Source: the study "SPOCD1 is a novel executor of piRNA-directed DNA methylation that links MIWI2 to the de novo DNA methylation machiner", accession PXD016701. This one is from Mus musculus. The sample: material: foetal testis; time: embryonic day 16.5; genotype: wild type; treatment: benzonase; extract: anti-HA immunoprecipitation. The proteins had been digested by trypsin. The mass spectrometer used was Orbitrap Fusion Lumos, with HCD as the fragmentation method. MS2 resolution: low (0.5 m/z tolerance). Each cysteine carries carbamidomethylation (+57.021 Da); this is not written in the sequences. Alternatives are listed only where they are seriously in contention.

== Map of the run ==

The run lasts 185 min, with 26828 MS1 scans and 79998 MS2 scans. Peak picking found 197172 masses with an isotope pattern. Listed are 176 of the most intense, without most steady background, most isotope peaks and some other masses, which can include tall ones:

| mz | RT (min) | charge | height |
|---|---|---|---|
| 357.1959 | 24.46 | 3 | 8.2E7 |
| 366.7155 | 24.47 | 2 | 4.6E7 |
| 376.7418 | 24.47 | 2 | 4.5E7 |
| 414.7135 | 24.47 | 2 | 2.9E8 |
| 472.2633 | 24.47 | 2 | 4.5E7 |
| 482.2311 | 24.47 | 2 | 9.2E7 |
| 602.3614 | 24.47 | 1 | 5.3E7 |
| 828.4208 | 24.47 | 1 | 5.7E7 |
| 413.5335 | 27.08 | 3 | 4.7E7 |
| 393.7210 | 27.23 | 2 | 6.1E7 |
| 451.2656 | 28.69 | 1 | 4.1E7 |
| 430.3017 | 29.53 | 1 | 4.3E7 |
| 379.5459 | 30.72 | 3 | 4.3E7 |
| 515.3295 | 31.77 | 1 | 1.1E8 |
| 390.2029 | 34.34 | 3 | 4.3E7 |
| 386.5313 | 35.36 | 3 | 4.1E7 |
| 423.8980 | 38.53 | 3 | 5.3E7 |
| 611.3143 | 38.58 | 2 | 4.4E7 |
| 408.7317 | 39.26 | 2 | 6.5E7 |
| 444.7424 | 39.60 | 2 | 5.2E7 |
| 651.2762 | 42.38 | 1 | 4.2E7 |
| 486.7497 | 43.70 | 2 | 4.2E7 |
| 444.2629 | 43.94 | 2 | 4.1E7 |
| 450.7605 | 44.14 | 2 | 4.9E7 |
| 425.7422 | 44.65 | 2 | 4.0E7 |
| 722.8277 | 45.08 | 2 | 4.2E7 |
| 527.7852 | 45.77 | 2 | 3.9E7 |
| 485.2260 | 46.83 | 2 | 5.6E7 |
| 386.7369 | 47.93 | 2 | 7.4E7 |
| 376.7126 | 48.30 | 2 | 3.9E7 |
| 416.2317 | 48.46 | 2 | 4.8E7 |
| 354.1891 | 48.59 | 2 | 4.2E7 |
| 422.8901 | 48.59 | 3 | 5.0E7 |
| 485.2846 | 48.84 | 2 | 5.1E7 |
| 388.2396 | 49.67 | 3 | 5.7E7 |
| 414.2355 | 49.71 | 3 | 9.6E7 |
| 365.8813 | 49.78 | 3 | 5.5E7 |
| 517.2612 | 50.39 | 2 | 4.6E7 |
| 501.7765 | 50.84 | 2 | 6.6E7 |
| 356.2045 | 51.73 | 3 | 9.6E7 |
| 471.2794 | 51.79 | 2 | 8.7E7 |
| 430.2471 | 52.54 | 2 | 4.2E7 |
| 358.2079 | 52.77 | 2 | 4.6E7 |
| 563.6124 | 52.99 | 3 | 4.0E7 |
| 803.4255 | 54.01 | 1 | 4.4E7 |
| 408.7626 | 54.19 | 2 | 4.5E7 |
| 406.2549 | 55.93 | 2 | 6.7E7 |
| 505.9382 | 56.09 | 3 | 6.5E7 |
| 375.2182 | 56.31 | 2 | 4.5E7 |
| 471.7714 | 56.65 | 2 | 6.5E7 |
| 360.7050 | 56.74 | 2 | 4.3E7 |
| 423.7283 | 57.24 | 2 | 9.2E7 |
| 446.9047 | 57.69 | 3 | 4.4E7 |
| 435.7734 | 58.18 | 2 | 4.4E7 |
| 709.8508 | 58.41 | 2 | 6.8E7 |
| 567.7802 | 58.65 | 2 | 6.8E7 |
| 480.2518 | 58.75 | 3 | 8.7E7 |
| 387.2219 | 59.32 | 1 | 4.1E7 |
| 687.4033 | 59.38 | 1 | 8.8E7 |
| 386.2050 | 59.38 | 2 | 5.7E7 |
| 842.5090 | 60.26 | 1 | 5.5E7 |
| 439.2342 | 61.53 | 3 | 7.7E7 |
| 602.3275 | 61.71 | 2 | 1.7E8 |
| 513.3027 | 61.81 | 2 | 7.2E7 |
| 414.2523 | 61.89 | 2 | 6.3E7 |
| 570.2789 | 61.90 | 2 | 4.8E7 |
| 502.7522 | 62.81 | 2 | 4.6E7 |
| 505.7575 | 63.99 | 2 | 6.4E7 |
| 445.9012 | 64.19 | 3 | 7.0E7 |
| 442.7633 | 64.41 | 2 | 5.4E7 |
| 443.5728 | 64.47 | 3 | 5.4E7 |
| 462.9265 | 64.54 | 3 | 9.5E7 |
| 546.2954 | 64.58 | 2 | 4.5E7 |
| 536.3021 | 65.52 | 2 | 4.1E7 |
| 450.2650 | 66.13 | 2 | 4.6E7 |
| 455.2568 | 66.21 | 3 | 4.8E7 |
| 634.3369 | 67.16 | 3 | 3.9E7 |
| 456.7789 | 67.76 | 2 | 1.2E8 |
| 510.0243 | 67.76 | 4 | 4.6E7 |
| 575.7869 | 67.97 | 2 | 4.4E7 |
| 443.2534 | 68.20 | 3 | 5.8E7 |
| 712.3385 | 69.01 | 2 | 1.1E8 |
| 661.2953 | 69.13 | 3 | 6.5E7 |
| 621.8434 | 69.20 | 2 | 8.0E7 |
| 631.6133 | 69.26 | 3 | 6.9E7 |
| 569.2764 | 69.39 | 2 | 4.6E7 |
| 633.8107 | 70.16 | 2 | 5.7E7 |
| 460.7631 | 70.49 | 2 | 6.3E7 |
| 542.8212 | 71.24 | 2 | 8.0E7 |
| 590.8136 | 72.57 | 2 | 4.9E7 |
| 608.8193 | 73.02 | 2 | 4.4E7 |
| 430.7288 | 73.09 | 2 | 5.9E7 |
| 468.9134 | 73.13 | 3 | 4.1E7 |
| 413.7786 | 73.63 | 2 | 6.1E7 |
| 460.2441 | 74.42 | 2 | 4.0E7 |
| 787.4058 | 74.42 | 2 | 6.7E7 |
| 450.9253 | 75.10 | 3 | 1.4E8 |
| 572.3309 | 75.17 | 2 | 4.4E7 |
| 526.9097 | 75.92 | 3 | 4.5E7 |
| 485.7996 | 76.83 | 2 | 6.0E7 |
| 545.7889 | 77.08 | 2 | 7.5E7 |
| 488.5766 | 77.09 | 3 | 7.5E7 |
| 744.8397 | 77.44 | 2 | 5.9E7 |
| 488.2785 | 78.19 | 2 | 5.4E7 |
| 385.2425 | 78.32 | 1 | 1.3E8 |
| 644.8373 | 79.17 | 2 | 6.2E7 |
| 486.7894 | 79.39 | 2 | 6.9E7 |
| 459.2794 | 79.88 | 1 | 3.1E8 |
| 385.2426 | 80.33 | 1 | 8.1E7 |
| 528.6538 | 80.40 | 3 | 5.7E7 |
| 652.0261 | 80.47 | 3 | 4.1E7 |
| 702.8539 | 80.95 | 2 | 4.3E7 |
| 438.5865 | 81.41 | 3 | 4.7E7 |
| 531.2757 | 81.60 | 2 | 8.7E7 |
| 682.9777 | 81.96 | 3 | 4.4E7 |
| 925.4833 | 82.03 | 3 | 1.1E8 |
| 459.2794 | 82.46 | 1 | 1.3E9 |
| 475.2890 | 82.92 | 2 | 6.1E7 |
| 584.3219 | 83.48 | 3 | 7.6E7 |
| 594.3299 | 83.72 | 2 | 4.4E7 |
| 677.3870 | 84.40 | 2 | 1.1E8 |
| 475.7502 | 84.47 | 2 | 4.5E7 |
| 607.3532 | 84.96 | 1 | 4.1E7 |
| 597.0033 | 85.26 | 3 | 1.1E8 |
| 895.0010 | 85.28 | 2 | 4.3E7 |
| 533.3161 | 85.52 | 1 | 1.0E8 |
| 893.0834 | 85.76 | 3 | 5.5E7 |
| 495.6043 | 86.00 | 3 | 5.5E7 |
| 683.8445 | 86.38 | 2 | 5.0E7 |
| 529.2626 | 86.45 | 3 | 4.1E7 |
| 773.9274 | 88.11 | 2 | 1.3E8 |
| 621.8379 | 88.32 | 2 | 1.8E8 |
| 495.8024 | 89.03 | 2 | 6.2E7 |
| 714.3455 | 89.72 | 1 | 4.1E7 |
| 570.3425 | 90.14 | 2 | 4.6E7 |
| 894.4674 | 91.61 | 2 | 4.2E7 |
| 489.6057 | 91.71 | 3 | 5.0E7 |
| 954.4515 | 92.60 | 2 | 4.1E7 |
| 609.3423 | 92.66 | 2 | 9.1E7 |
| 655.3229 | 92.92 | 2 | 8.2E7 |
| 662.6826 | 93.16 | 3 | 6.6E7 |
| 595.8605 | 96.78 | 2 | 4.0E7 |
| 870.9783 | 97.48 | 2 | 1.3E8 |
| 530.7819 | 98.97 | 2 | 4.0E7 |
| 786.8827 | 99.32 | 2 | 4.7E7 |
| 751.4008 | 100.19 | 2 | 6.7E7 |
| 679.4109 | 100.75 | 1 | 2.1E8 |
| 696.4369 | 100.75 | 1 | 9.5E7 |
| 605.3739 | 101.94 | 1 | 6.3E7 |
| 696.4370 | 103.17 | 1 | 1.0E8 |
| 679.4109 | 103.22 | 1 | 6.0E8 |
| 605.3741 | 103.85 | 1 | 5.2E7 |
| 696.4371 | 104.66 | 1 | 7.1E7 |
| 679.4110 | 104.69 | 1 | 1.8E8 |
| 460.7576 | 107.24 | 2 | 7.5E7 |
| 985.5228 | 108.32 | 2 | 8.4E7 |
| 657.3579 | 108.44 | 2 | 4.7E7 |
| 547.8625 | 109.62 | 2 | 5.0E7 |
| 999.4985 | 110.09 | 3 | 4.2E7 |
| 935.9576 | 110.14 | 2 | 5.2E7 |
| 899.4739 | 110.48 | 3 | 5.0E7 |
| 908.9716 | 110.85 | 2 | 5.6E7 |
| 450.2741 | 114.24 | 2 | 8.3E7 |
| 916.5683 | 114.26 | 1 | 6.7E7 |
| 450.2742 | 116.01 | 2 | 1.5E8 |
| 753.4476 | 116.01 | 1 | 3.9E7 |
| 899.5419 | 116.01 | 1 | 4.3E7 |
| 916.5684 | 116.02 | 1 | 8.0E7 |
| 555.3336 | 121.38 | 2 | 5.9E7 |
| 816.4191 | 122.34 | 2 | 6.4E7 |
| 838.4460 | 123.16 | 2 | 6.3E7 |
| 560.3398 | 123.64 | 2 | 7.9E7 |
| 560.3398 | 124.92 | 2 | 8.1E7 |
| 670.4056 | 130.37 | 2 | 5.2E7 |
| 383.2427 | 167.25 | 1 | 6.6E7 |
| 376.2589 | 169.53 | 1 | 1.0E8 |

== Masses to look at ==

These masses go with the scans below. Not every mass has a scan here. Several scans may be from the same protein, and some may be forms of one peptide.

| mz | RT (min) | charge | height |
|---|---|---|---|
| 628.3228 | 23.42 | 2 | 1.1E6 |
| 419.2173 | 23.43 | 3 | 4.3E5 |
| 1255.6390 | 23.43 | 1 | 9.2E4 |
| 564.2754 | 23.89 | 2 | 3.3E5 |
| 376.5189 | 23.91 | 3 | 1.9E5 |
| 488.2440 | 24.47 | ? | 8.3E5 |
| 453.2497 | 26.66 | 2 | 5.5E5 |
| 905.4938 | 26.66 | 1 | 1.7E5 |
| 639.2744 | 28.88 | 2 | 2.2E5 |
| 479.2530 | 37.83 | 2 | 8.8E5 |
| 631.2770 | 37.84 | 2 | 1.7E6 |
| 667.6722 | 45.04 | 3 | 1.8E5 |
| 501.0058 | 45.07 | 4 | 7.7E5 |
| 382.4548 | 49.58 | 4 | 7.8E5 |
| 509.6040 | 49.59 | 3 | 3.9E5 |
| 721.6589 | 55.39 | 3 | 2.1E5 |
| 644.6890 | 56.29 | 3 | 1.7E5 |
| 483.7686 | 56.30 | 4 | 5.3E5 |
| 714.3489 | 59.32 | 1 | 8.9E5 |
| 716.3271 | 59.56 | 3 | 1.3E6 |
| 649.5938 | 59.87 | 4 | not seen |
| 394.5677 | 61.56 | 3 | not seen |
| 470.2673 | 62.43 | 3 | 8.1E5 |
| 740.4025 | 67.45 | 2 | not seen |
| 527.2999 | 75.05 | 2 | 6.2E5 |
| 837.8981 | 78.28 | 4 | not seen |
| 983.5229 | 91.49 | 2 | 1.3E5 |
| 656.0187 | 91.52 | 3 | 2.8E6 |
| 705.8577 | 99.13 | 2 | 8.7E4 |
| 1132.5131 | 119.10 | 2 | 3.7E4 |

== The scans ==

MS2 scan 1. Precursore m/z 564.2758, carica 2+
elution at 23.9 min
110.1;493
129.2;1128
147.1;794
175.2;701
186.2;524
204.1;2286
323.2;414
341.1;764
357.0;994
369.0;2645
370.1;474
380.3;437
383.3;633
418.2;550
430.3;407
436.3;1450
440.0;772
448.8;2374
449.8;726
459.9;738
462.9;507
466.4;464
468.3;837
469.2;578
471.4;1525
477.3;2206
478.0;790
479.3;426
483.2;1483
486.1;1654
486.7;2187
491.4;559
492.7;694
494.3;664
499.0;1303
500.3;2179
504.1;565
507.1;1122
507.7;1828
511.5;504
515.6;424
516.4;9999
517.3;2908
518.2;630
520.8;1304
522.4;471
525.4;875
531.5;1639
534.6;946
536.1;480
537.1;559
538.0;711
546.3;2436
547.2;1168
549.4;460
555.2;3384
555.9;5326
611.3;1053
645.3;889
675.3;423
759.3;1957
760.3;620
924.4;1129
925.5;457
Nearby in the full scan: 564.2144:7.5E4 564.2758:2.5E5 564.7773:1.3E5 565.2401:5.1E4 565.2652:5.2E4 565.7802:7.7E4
Candidate: SSGHNKPSEGK (prob. 99%)
Source protein: SPATS2-like protein (Spats2l, Q91WJ7)
Labelled peaks: imm. H (110.1), y1-H2O+ (129.2), b2+ (175.2), y2-H2O+ (186.2), y2+ or a3+ (204.1), y6++ (323.2), a4+ (341.1), b4+ (369.0), b4+ isotope (370.1), y7++ (380.3), y8++ (448.8), y9-H2O++ (468.3), y9++ (477.3), b5+ (483.2), y10++ (520.8), precursor-H2O++ (555.2), b6+ (611.3), y6+ (645.3), y7+ (759.3), y7+ isotope (760.3), b9+ (924.4), b9+ isotope (925.5)

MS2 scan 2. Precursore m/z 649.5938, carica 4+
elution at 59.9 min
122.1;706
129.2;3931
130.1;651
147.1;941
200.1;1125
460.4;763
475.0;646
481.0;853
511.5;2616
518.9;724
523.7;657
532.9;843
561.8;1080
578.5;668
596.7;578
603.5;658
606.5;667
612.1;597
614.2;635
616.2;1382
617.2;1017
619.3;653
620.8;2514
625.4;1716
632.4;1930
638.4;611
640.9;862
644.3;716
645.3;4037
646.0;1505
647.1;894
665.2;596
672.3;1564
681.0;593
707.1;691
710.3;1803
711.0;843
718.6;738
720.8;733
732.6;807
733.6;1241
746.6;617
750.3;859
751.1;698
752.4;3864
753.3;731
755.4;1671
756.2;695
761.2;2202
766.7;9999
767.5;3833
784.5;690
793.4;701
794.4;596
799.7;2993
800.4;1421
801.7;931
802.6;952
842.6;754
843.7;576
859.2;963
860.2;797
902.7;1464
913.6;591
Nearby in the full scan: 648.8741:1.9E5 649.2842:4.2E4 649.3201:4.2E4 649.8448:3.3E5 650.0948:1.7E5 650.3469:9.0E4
Candidate: AKTS[+79.9663]PVKSNAPAAHLEIKPDELAK (prob. 80%); AKT[+79.9663]SPVKSNAPAAHLEIKPDELAK (prob. 10%)
Too few site-determining ions to place the modification firmly.
Source protein: SPATS2-like protein (Spats2l, Q91WJ7)
Labelled peaks under the best match: y1-H2O+ (129.2), y1+ (147.1), b2+ (200.1), y4+ (460.4), b14+++ (481.0), y14+++ (511.5), b16+++ (561.8), y10++ (578.5), b13-H3PO4++ (603.5), precursor-H3PO4++++ (625.4), precursor-H2O++++ (645.3), y6+ (672.3), y20+++ (710.3), b14++ (720.8), y14++ (766.7), y22+++ (799.7), y7+ (800.4), y16++ (859.2), y17++ (902.7)

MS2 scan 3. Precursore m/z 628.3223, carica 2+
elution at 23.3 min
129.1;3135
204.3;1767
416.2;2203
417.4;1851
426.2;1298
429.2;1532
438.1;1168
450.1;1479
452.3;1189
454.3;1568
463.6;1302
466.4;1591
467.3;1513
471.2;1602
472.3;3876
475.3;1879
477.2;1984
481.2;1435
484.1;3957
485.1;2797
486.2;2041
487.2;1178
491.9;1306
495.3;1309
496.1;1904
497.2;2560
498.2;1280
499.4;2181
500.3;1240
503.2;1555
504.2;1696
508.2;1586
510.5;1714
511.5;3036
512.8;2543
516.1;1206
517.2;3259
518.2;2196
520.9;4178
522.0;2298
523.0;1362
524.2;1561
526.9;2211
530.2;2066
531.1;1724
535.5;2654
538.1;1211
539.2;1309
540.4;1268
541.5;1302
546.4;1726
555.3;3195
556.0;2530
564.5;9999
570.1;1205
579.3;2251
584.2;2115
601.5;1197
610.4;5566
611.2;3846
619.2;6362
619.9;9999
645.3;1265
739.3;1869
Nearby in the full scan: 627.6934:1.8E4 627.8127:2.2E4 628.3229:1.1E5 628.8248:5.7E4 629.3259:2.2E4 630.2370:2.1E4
Compared with scan 1, this peptide measures about 128.09 Da heavier. Shared peaks include that scan's y6+ and y10++. Shifted by that mass: scan 1's b4+ to 497.2 (b5+ here), b6+ to 739.3 (b7+ here).
Candidate: KSSGHNKPSEGK (prob. 99%)
Source protein: SPATS2-like protein (Spats2l, Q91WJ7)
Labelled peaks: y1-H2O+ (129.1), y2+ (204.3), b5+ (497.2), y5+ (517.2), y10++ (520.9), b11++ or y11-H2O++ (555.3), y11++ (564.5), precursor-H2O++ (619.2), y6+ (645.3), b7+ (739.3)

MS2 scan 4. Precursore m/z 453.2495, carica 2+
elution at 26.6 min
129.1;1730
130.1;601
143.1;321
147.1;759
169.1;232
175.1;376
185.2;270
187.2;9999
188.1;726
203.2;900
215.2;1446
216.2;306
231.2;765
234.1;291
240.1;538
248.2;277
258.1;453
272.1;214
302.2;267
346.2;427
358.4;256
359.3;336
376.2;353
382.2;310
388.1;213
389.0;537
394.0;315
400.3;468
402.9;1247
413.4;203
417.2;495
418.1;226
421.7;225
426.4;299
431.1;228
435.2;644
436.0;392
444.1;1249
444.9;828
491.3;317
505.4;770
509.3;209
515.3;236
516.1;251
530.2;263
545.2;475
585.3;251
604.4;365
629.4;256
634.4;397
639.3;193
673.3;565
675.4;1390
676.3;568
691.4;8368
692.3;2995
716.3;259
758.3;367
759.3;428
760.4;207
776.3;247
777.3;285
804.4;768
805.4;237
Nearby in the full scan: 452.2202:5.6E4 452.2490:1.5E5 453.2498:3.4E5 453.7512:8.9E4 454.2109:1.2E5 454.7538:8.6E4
Candidate: TLGEEKTK (prob. 99%)
Source protein: RNA-binding protein FXR1 (Fxr1, Q61584)
Labelled peaks: y1-H2O+ (129.1), y1+ (147.1), a2+ (187.2), b2+ (215.2), y2+ (248.2), b3+ (272.1), y3+ (376.2), y7++ (402.9), precursor-H2O++ (444.1), y4+ (505.4), b5+ (530.2), y5+ (634.4), y6-H2O+ (673.3), y6+ (691.4), y6+ isotope (692.3), b7+ (759.3), b7+ isotope (760.4), y7+ (804.4), y7+ isotope (805.4)

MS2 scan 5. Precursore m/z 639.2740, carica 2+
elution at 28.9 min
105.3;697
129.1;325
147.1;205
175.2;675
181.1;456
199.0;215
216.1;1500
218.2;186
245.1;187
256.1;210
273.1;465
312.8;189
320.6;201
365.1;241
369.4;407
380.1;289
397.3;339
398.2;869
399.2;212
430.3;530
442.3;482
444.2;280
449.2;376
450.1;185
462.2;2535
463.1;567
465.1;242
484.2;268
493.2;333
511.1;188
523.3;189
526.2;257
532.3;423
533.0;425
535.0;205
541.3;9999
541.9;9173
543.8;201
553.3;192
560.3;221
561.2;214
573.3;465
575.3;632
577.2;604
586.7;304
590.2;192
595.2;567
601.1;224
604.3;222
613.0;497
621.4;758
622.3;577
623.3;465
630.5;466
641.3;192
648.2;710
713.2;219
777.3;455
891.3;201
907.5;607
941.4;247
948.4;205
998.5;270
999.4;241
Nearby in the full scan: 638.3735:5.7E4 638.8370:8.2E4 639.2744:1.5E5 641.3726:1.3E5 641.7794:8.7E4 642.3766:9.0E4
Candidate: SQGGGNEADPM[+15.9949]AK (prob. 99%)
Source protein: SPATS2-like protein (Spats2l, Q91WJ7)
Labelled peaks: y1-H2O+ (129.1), y1+ (147.1), b2-NH3+ (199.0), b2+ (216.1), y2+ (218.2), a3+ (245.1), b3-NH3+ (256.1), b3+ (273.1), y3+ (365.1), y4-H2O+ (444.2), y4+ (462.2), y4+ isotope (463.1), b6-NH3+ (484.2), y5+ (577.2), y6+ (648.2), y7+ (777.3), y8+ (891.3), y9+ (948.4)

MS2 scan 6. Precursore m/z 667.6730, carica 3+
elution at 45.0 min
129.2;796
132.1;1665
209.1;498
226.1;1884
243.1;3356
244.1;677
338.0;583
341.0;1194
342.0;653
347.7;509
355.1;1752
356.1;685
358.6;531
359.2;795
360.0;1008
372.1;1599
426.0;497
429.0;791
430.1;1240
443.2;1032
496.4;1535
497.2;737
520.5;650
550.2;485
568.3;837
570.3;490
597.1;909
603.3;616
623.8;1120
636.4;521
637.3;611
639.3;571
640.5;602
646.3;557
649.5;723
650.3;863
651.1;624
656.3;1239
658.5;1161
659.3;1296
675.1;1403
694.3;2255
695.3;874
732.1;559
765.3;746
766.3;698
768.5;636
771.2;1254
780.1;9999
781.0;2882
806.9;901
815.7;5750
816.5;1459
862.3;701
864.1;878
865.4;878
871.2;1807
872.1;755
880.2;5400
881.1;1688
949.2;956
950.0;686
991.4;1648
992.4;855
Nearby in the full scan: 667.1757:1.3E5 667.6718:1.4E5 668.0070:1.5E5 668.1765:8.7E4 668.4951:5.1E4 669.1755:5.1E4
Candidate: NQEAPLGTKAPEAPPHSEK (prob. 99%)
Source protein: SPATS2-like protein (Spats2l, Q91WJ7)
Labelled peaks: b2-NH3+ (226.1), b2+ (243.1), y6++ (347.7), b3-NH3+ or y10+++ (355.1), b3+ (372.1), b4-NH3+ (426.0), b4+ (443.2), y9++ (496.4), y12-H2O++ (637.3), y12++ (646.3), y13++ (675.1), y6+ (694.3), y6+ isotope (695.3), y7+ (765.3), y15++ (780.1), y16++ (815.7), y17++ (880.2), y9+ (991.4), y9+ isotope (992.4)

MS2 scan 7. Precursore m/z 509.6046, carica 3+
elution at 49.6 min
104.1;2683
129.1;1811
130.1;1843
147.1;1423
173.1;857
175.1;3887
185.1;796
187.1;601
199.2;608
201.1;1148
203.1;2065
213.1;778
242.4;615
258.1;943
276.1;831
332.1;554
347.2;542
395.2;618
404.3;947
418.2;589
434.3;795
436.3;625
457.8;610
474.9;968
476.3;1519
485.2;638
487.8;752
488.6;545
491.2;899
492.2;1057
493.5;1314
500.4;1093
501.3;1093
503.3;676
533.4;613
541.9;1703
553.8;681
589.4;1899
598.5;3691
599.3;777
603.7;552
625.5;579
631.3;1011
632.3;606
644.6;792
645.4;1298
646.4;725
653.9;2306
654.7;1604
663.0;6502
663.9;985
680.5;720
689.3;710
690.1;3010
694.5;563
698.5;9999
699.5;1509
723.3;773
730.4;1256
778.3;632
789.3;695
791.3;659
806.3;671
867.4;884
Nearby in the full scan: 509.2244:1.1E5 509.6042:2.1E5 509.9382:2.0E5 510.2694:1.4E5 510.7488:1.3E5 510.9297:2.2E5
Candidate: MAELNTHVNIKEK (prob. 99%)
Source protein: SPATS2-like protein (Spats2l, Q91WJ7)
Labelled peaks: imm. M (104.1), y1-H2O+ (129.1), y1-NH3+ (130.1), y1+ (147.1), a2+ (175.1), b2-H2O+ (185.1), b2+ (203.1), y2-H2O+ (258.1), y2+ (276.1), b3+ (332.1), y3+ (404.3), y7++ (434.3), y4-NH3+ (500.4), y9++ (541.9), y10-H2O++ (589.4), y10++ (598.5), y5+ (631.3), y11-H2O++ (653.9), y11++ (663.0), y12++ (698.5), y6+ (730.4), y7+ (867.4)

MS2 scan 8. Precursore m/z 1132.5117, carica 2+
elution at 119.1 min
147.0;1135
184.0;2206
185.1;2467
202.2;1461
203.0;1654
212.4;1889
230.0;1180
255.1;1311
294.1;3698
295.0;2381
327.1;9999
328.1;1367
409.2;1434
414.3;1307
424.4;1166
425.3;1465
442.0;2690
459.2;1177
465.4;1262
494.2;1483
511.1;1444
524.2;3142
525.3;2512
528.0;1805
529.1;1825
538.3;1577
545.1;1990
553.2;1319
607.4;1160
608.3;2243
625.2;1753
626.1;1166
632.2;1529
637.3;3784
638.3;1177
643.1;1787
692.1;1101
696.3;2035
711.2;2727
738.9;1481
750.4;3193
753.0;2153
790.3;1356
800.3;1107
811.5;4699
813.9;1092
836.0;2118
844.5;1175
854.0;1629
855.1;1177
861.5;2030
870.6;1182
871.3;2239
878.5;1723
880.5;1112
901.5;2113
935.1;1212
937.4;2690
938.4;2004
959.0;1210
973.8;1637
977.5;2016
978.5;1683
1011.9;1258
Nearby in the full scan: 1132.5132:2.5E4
Candidate: NSDPNDPNGEM[+15.9949]VVQLLDDFK isolated at M+1 (prob. 85%); NSDPNDPN[+0.9840]GEM[+15.9949]VVQLLDDFK (prob. 15%)
The 1 Da shift has two readings: isotope or deamidation.
Source protein: SRSF protein kinase 1 (Srpk1, O70551)
Labelled peaks under the best match: y1+ (147.0), b2-H2O+ (184.0), b2-NH3+ (185.1), y2+ (294.1), y3+ (409.2), b5-NH3+ (511.1), y4+ (524.2), b5+ (528.0), b6-H2O+ (625.2), y5+ (637.3), y5+ isotope (638.3), b6+ (643.1), y6+ (750.4), y7+ (878.5), y8+ (977.5)

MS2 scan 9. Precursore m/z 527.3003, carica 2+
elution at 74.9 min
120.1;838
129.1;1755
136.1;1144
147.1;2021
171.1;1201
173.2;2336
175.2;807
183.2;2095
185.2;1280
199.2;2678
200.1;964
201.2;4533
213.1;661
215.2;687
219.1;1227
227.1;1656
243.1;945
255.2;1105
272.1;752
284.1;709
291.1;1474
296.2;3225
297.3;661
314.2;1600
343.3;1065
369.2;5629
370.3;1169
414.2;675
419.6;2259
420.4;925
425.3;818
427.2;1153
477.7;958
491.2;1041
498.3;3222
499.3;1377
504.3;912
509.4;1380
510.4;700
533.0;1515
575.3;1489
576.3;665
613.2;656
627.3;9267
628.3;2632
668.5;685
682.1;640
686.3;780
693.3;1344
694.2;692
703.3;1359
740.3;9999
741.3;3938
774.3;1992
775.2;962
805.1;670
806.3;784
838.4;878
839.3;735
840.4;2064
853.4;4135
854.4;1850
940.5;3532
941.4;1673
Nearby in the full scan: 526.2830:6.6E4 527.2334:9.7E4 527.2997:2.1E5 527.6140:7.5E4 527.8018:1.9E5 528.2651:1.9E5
Candidate: ISILEEPPR (prob. 99%)
Source protein: SPATS2-like protein (Spats2l, Q91WJ7)
Labelled peaks: a2+ (173.2), y1+ (175.2), b2-H2O+ (183.2), b2+ (201.2), y2+ (272.1), b3-H2O+ (296.2), b3+ (314.2), y3+ (369.2), y3+ isotope (370.3), b4+ or y7++ (427.2), y4+ (498.3), y4+ isotope (499.3), y5+ (627.3), y5+ isotope (628.3), y6+ (740.3), y6+ isotope (741.3), y7+ (853.4), y7+ isotope (854.4), y8+ (940.5), y8+ isotope (941.4)

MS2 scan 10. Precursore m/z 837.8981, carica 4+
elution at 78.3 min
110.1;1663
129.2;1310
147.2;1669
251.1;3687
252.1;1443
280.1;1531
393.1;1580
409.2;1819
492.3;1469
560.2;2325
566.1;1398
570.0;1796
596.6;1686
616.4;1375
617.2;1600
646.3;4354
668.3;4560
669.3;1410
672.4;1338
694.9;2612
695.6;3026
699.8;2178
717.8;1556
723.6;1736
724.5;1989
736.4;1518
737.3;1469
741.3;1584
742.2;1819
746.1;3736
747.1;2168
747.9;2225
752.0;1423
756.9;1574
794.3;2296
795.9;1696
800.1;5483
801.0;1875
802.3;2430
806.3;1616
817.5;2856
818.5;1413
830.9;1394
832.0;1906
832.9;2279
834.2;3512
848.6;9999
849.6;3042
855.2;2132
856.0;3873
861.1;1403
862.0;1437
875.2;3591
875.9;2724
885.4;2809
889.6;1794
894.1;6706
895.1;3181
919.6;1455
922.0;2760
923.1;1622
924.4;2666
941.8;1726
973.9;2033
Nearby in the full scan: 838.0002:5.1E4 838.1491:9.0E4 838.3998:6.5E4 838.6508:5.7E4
Candidate: VANEESEHNQAPTVFPSLGTSEEGGLPHTSAR (prob. 90%)
Source protein: Short transient receptor potential channel 4-associated protein (Trpc4ap, Q9JLV2)
Labelled peaks: imm. H (110.1), y17+++ (566.1), b10++ (570.0), y6+ (668.3), y6+ isotope (669.3), b7-H2O+ (741.3), b7-NH3+ (742.2), y16++ (800.1), y17++ (848.6), b16++ (875.9), b17++ (919.6), y18++ (922.0)

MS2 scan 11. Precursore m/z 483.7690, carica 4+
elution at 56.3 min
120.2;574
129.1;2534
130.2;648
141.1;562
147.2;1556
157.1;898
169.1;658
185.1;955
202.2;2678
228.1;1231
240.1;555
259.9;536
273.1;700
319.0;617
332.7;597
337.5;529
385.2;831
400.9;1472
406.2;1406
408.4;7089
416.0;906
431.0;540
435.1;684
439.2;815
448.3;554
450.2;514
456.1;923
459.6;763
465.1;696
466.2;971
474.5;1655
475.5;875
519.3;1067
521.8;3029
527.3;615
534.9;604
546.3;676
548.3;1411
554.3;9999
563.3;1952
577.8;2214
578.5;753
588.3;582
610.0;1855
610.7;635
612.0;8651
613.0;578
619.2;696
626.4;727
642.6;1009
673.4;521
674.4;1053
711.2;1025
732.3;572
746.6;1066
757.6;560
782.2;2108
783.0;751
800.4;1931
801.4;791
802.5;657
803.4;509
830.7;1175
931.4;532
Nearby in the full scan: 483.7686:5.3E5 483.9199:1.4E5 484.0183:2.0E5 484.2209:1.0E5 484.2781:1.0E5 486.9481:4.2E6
Candidate: SNAPAAHLEIKPDELAKK (prob. 99%)
Source protein: SPATS2-like protein (Spats2l, Q91WJ7)
Labelled peaks: y1-H2O+ (129.1), y1+ (147.2), b2-NH3+ (185.1), b2+ (202.2), b3+ (273.1), y7++ (400.9), y12+++ (474.5), y15+++ (554.3), y5+ (588.3), y11++ (642.6), y12++ (711.2), y13++ (746.6), y14++ (782.2), y7+ (800.4), y7+ isotope (801.4), y15++ (830.7)

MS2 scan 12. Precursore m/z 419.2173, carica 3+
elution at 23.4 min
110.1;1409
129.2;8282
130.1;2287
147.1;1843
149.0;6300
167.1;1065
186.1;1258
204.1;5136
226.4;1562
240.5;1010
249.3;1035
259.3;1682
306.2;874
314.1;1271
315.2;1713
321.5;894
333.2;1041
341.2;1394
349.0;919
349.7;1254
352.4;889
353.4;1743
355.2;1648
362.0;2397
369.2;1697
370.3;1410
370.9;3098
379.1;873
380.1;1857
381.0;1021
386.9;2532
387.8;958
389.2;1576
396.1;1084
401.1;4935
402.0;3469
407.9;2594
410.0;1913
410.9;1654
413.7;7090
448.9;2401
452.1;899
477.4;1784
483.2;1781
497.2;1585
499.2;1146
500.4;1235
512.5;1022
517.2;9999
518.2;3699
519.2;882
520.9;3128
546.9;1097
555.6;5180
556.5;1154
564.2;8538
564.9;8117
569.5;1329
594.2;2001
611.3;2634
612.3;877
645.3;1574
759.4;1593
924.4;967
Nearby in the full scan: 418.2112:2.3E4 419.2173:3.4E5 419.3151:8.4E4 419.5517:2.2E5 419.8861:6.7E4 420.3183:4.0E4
The same neutral mass as scan 3, at another charge and at about the same time. Recurring here: scan 3's b5+, y2+, y5+, y6+, y10++ and y11++.
Candidate: KSSGHNKPSEGK (prob. 99%)
Source protein: SPATS2-like protein (Spats2l, Q91WJ7)
Labelled peaks: imm. H (110.1), y1-H2O+ (129.2), y1+ (147.1), y2-H2O+ (186.1), y2+ (204.1), b5++ (249.3), y5++ (259.3), b6++ (306.2), y3+ (333.2), y7++ (380.1), y8++ (448.9), y9++ (477.4), b5+ (497.2), y5+ (517.2), y5+ isotope (518.2), y10++ (520.9), b11++ (555.6), y11++ (564.2), b6+ (611.3), b6+ isotope (612.3), y6+ (645.3), y7+ (759.4)

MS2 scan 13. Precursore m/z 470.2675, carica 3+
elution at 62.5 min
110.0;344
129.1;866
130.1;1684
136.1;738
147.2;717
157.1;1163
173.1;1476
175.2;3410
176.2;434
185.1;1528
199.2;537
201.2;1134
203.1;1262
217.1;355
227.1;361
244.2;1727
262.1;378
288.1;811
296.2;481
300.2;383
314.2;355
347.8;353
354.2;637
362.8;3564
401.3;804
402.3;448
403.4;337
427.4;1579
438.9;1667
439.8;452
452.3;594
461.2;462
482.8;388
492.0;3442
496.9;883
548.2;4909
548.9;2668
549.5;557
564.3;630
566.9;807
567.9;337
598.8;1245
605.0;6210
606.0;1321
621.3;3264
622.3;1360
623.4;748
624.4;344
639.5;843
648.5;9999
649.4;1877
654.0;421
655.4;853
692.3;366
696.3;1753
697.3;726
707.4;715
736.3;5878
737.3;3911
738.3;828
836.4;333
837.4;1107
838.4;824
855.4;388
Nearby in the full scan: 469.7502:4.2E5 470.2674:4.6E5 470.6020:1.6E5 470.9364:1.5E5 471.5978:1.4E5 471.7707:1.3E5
Candidate: ISILEEPPRAQR (prob. 99%)
Source protein: SPATS2-like protein (Spats2l, Q91WJ7)
Labelled peaks: a2+ (173.1), y1+ (175.2), b2+ (201.2), b3-H2O+ (296.2), y6++ (362.8), b4+ or y7++ (427.4), y8++ (492.0), y9++ (548.2), y10++ (605.0), y11-H2O++ (639.5), y11++ (648.5)

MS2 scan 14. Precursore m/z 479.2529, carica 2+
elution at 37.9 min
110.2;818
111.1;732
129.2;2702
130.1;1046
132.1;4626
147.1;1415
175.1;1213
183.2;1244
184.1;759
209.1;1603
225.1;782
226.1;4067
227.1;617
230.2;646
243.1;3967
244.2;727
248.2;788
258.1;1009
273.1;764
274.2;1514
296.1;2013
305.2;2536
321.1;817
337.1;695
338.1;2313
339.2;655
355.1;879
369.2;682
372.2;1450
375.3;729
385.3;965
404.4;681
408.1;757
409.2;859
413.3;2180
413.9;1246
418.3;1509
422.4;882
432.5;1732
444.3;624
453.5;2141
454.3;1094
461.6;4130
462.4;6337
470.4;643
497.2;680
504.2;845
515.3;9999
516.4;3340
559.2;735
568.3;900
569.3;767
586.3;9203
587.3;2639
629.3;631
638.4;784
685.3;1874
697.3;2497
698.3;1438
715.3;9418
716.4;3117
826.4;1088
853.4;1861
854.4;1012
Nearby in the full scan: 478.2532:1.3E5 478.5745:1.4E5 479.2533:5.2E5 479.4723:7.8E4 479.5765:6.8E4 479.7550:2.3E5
Compared with scan 6, this peptide measures about 1043.51 Da lighter. The peaks in common include scan 6's b2+ and b3+. Shifted by that mass, divided by the ion's charge: scan 6's y15++ to 258.1 (y5++ here).
Candidate: NQEAPLGTK (prob. 99%)
Source protein: SPATS2-like protein (Spats2l, Q91WJ7)
Labelled peaks: y1-H2O+ (129.2), y1+ (147.1), b2-H2O+ (225.1), b2-NH3+ (226.1), y2-H2O+ (230.2), b2+ (243.1), y2+ (248.2), y5++ (258.1), y3+ (305.2), b3-NH3+ (355.1), b3+ (372.2), y4+ (418.3), y8++ (422.4), precursor-H2O++ (470.4), y5-H2O+ (497.2), y5+ (515.3), y5+ isotope (516.4), y6-H2O+ (568.3), y6+ (586.3), y6+ isotope (587.3), y7-H2O+ (697.3), y7-H2O+ isotope (698.3), y7+ (715.3), y7+ isotope (716.4), y8-NH3+ (826.4)

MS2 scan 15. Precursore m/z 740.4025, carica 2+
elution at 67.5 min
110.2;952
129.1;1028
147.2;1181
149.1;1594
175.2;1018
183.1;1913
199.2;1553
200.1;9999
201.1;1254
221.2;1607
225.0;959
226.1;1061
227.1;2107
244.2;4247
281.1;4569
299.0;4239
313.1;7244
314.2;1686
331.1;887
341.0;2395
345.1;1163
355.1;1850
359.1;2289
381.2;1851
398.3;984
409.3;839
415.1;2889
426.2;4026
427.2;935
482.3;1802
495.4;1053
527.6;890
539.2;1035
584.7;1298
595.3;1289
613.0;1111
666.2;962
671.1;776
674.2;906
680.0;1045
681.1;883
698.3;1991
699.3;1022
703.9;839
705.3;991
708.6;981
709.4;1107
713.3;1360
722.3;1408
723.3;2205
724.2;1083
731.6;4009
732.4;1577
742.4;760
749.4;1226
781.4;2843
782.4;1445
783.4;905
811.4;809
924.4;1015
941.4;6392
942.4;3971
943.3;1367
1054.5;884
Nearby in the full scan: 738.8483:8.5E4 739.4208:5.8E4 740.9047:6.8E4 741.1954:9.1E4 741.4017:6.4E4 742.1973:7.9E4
Candidate: AQILICGEITHPK (prob. 99%)
Source protein: SPATS2-like protein (Spats2l, Q91WJ7)
Labelled peaks: imm. H (110.2), y1-H2O+ (129.1), y1+ (147.2), b2-NH3+ (183.1), b2+ (200.1), y2-H2O+ (226.1), y2-NH3+ (227.1), y2+ (244.2), b3+ (313.1), y3+ (381.2), a4+ (398.3), b4-NH3+ (409.3), b4+ (426.2), b4+ isotope (427.2), y4+ (482.3), b5+ (539.2), y5+ (595.3), precursor-H2O++ (731.6), y7+ (781.4), y7+ isotope (782.4), y8-NH3+ (924.4), y8+ (941.4), y8+ isotope (942.4), y9+ (1054.5)

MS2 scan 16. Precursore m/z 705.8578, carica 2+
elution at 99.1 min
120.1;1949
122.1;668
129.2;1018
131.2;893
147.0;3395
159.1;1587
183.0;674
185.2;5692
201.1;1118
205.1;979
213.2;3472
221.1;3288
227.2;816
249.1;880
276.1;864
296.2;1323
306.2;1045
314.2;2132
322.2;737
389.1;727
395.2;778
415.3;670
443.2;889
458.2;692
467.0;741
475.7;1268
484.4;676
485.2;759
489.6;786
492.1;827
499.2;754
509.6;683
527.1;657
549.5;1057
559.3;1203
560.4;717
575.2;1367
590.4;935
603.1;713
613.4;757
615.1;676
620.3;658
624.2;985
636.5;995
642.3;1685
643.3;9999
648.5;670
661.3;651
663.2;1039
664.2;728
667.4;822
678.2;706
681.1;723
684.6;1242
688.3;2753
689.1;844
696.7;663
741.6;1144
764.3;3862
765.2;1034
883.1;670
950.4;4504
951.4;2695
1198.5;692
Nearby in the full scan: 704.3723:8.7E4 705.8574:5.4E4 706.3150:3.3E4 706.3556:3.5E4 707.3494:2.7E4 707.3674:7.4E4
Candidate: LVTFWTNCLEK (prob. 99%)
Source protein: GATOR1 complex protein DEPDC5 (Depdc5, P61460)
Labelled peaks: imm. F (120.1), y1+ (147.0), imm. W (159.1), a2+ (185.2), b2+ (213.2), y2+ (276.1), b3-H2O+ (296.2), b3+ (314.2), y3+ (389.1), b4-H2O+ (443.2), y7++ (475.7), y8++ (549.5), y5+ (663.2), y6+ (764.3), y6+ isotope (765.2), y7+ (950.4), y7+ isotope (951.4), y9+ (1198.5)

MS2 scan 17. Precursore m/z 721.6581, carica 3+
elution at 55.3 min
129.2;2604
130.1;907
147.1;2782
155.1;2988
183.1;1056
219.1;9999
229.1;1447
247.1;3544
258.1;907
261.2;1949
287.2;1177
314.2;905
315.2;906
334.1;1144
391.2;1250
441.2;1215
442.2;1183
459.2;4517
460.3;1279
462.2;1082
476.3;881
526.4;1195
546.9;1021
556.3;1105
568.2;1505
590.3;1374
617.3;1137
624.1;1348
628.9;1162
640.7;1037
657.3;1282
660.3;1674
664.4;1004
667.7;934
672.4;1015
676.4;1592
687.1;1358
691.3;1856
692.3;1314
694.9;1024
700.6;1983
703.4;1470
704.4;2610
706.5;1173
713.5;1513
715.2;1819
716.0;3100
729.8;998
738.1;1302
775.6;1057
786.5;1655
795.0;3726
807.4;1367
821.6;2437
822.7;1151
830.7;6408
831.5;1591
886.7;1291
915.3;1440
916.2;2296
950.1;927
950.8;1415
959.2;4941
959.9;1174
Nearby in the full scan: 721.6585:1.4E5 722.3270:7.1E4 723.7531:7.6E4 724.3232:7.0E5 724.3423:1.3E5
Candidate: M[+15.9949]VSGLANTADACHQTMPTNK (prob. 99%)
Source protein: SPATS2-like protein (Spats2l, Q91WJ7)
Labelled peaks: y1+ (147.1), a2+ (219.1), b2-H2O+ (229.1), b2+ (247.1), y2+ (261.2), b3+ (334.1), y4-H2O+ (441.2), y4+ (459.2), y4+ isotope (460.3), a5+ (476.3), y5+ (590.3), y6+ (691.3), precursor-H2O+++ (716.0), y13++ (738.1), y14++ (795.0), y15++ (830.7), y17++ (915.3), y18++ (959.2)

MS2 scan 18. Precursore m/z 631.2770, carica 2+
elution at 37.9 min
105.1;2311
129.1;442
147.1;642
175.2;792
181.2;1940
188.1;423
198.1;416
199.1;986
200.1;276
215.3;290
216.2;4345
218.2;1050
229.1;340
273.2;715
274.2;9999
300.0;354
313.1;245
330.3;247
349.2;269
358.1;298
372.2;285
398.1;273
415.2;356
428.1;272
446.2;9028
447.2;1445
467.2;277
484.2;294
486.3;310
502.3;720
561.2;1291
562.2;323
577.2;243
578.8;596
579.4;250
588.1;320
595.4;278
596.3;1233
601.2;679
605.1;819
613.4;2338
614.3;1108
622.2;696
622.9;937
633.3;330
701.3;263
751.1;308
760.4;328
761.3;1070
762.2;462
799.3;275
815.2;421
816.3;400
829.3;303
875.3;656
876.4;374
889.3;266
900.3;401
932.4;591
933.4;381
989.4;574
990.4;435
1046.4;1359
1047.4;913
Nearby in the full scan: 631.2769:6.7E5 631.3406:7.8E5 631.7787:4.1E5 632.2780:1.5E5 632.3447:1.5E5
Relative to scan 5, the neutral mass is about 15.99 Da lighter. Shared peaks include that scan's b2+, b3+, y1+ and y2+. Moved by the same mass: that scan's y3+ to 349.2, y4+ to 446.2, y5+ to 561.2, y7+ to 761.3, y8+ to 875.3.
Candidate: SQGGGNEADPMAK (prob. 99%)
Source protein: SPATS2-like protein (Spats2l, Q91WJ7)
Labelled peaks: y1-H2O+ (129.1), y1+ (147.1), a2+ (188.1), b2-H2O+ (198.1), b2-NH3+ (199.1), b2+ (216.2), y2+ (218.2), b3+ (273.2), b4-NH3+ (313.1), y3+ (349.2), y4+ (446.2), y4+ isotope (447.2), b6-NH3+ (484.2), y5+ (561.2), y5+ isotope (562.2), b8+ (701.3), y7+ (761.3), y7+ isotope (762.2), b9-NH3+ (799.3), b9+ (816.3), y8+ (875.3), y8+ isotope (876.4), y9+ (932.4), y9+ isotope (933.4), y10+ (989.4), y10+ isotope (990.4), y11+ (1046.4), y11+ isotope (1047.4)

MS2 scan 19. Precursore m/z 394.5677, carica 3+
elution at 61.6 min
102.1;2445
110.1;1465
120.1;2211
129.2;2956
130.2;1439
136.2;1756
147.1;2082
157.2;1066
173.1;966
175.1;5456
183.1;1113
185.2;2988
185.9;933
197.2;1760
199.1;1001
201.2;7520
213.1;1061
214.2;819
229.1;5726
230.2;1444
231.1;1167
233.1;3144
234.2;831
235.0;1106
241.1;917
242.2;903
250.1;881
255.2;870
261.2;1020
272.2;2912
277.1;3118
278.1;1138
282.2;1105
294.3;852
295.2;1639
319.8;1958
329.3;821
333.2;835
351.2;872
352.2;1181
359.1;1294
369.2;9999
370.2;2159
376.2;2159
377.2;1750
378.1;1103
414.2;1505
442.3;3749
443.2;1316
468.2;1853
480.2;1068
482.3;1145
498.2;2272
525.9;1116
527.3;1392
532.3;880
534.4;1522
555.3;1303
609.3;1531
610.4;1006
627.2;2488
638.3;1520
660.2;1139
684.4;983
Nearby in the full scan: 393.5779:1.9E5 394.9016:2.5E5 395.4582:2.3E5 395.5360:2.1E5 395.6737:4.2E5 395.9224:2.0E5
Against scan 9, this peptide measures about 128.10 Da heavier. The peaks in common include that scan's y1+, y2+, y3+ and y5+. Moved by the same mass: scan 9's b2+ to 329.3 (b3+ here), b3+ to 442.3 (b4+ here).
Candidate: KISILEEPPR (prob. 99%)
Source protein: SPATS2-like protein (Spats2l, Q91WJ7)
Labelled peaks: y1+ (175.1), y2-NH3+ (255.2), y2+ (272.2), b3+ (329.3), y3-NH3+ (352.2), y3+ (369.2), y3+ isotope (370.2), b4+ (442.3), b4+ isotope (443.2), y4-H2O+ (480.2), y9++ (527.3), b5+ (555.3), y5+ (627.2), b6+ (684.4)

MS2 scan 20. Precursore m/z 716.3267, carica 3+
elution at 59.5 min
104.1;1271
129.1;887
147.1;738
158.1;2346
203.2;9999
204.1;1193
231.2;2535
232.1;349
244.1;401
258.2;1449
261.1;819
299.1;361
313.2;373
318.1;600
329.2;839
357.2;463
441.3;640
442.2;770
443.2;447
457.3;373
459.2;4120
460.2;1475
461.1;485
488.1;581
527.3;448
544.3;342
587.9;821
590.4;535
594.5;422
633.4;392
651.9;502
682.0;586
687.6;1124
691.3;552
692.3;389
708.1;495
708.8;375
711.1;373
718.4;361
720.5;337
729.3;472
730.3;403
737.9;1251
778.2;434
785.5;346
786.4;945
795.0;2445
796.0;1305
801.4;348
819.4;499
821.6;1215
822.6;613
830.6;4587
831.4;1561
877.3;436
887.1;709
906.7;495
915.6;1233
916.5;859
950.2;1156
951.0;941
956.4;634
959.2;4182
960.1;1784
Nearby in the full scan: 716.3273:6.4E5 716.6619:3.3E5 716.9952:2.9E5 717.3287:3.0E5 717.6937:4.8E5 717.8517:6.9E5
Compared with scan 17, this peptide measures about 15.99 Da lighter. The peaks in common include scan 17's y4+, y5+, y6+, y13++, y14++, y15++, y17++ and y18++. Moved by the same mass: that scan's b2+ to 231.2, b3+ to 318.1.
Candidate: MVSGLANTADACHQTMPTNK (prob. 99%)
Source protein: SPATS2-like protein (Spats2l, Q91WJ7)
Labelled peaks: imm. M (104.1), y1-H2O+ (129.1), y1+ (147.1), a2+ (203.2), b2+ (231.2), y2-NH3+ (244.1), y2+ (261.1), b3+ (318.1), b4-H2O+ (357.2), y4-H2O+ (441.3), y4-NH3+ (442.2), y4+ (459.2), y4+ isotope (460.2), b5+ (488.1), y5+ (590.4), y10++ (594.5), y11++ (651.9), y12++ (687.6), y6+ (691.3), y13++ (737.9), y14++ (795.0), y7-H2O+ (801.4), y7+ (819.4), y15++ (830.6), y16++ (887.1), y17++ (915.6), y8+ (956.4), y18++ (959.2)

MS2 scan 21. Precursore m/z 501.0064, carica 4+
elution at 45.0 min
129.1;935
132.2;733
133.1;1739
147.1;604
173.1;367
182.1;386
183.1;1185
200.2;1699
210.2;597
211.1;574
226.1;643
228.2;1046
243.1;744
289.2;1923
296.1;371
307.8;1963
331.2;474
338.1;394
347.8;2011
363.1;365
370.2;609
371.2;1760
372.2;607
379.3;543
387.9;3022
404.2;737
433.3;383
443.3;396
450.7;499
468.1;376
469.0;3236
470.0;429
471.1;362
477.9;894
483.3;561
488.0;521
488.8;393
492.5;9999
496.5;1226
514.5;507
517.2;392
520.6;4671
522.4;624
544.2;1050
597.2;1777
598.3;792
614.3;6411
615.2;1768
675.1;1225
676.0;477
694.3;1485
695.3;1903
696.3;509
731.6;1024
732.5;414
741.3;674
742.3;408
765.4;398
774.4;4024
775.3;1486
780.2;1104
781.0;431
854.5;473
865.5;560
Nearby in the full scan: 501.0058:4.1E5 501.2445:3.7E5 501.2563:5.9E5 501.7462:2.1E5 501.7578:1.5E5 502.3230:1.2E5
Same neutral mass as scan 6, at another charge and at about the same time. Recurring here: scan 6's b2+, b4+, y6+, y6++, y7+, y13++ and y15++.
Candidate: NQEAPLGTKAPEAPPHSEK (prob. 99%)
Source protein: SPATS2-like protein (Spats2l, Q91WJ7)
Labelled peaks: y1-H2O+ (129.1), y1+ (147.1), b2+ (243.1), y6++ (347.8), y3+ (363.1), b4+ (443.3), y15+++ (520.6), y16+++ (544.2), y5+ (597.2), y5+ isotope (598.3), y13++ (675.1), y6+ (694.3), y14++ (731.6), y7+ (765.4), y15++ (780.2)

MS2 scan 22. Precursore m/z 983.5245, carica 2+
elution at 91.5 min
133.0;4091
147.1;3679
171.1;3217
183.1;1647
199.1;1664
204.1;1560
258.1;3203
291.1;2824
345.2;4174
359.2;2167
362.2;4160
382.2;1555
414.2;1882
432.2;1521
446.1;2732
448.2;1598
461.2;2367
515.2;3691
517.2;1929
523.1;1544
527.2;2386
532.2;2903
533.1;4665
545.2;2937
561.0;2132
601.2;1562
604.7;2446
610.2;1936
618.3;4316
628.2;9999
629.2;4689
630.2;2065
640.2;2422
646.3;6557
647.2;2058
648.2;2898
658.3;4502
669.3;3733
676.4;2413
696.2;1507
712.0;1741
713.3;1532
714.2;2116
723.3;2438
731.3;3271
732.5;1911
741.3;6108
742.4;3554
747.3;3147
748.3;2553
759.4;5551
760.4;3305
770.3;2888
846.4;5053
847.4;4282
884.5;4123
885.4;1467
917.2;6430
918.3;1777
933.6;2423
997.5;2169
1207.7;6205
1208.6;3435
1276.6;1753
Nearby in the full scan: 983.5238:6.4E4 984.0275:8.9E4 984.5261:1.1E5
Candidate: TPCSSLLPLLNTHAVASGK (prob. 99%)
Source protein: SPATS2-like protein (Spats2l, Q91WJ7)
Labelled peaks: y1+ (147.1), a2+ (171.1), b2+ (199.1), y2+ (204.1), y3+ (291.1), b3+ (359.2), y4+ (362.2), b4+ (446.1), y5+ (461.2), b5-H2O+ (515.2), y6+ (532.2), b5+ (533.1), a6+ (618.3), b6-H2O+ (628.2), b6-H2O+ isotope (629.2), b6+ (646.3), b6+ isotope (647.2), y7+ (669.3), a7+ (731.3), b7-H2O+ (741.3), b7-H2O+ isotope (742.4), b7+ (759.4), b7+ isotope (760.4), y8+ (770.3), y9+ (884.5), y9+ isotope (885.4), y10+ (997.5), y12+ (1207.7), y12+ isotope (1208.6)

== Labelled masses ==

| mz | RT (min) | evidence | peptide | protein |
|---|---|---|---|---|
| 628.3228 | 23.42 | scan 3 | KSSGHNKPSEGK | Spats2l |
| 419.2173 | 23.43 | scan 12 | KSSGHNKPSEGK | Spats2l |
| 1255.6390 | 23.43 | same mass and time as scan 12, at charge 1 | KSSGHNKPSEGK | Spats2l |
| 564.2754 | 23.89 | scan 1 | SSGHNKPSEGK | Spats2l |
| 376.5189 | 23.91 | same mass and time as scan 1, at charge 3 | SSGHNKPSEGK | Spats2l |
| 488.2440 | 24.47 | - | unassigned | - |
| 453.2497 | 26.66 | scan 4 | TLGEEKTK | Fxr1 |
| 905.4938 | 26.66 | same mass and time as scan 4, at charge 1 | TLGEEKTK | Fxr1 |
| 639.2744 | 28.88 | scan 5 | SQGGGNEADPM[+15.9949]AK | Spats2l |
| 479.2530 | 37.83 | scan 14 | NQEAPLGTK | Spats2l |
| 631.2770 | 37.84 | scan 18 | SQGGGNEADPMAK | Spats2l |
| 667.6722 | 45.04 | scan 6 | NQEAPLGTKAPEAPPHSEK | Spats2l |
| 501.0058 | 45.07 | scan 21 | NQEAPLGTKAPEAPPHSEK | Spats2l |
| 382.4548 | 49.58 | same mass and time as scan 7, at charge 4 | MAELNTHVNIKEK | Spats2l |
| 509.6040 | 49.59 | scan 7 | MAELNTHVNIKEK | Spats2l |
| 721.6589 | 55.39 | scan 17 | M[+15.9949]VSGLANTADACHQTMPTNK | Spats2l |
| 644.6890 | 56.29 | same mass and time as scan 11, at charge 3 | SNAPAAHLEIKPDELAKK | Spats2l |
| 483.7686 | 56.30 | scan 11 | SNAPAAHLEIKPDELAKK | Spats2l |
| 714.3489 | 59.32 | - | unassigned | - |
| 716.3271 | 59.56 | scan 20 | MVSGLANTADACHQTMPTNK | Spats2l |
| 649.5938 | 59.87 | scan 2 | AKTS[+79.9663]PVKSNAPAAHLEIKPDELAK (site uncertain) | Spats2l |
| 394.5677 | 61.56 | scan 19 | KISILEEPPR | Spats2l |
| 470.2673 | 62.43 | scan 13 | ISILEEPPRAQR | Spats2l |
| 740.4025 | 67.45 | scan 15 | AQILICGEITHPK | Spats2l |
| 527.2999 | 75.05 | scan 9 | ISILEEPPR | Spats2l |
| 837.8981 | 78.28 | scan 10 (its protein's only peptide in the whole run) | VANEESEHNQAPTVFPSLGTSEEGGLPHTSAR | Trpc4ap (rests on one peptide) |
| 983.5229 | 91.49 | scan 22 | TPCSSLLPLLNTHAVASGK | Spats2l |
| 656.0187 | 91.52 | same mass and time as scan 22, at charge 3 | TPCSSLLPLLNTHAVASGK | Spats2l |
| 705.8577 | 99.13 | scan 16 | LVTFWTNCLEK | Depdc5 |
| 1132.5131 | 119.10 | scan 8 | NSDPNDPNGEM[+15.9949]VVQLLDDFK isolated at M+1 | Srpk1 |

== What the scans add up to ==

- Scans 1, 2, 3, 5, 6, 7, 9, 11, 12, 13, 14, 15, 17, 18, 19, 20, 21 and 22: 14 peptides of SPATS2-like protein (Spats2l, Q91WJ7). These scans cover residues 1-13, 133-145, 192-216, 346-358, 365-383, 390-401, 407-426, 452-464 and 489-507 of its 558 residues.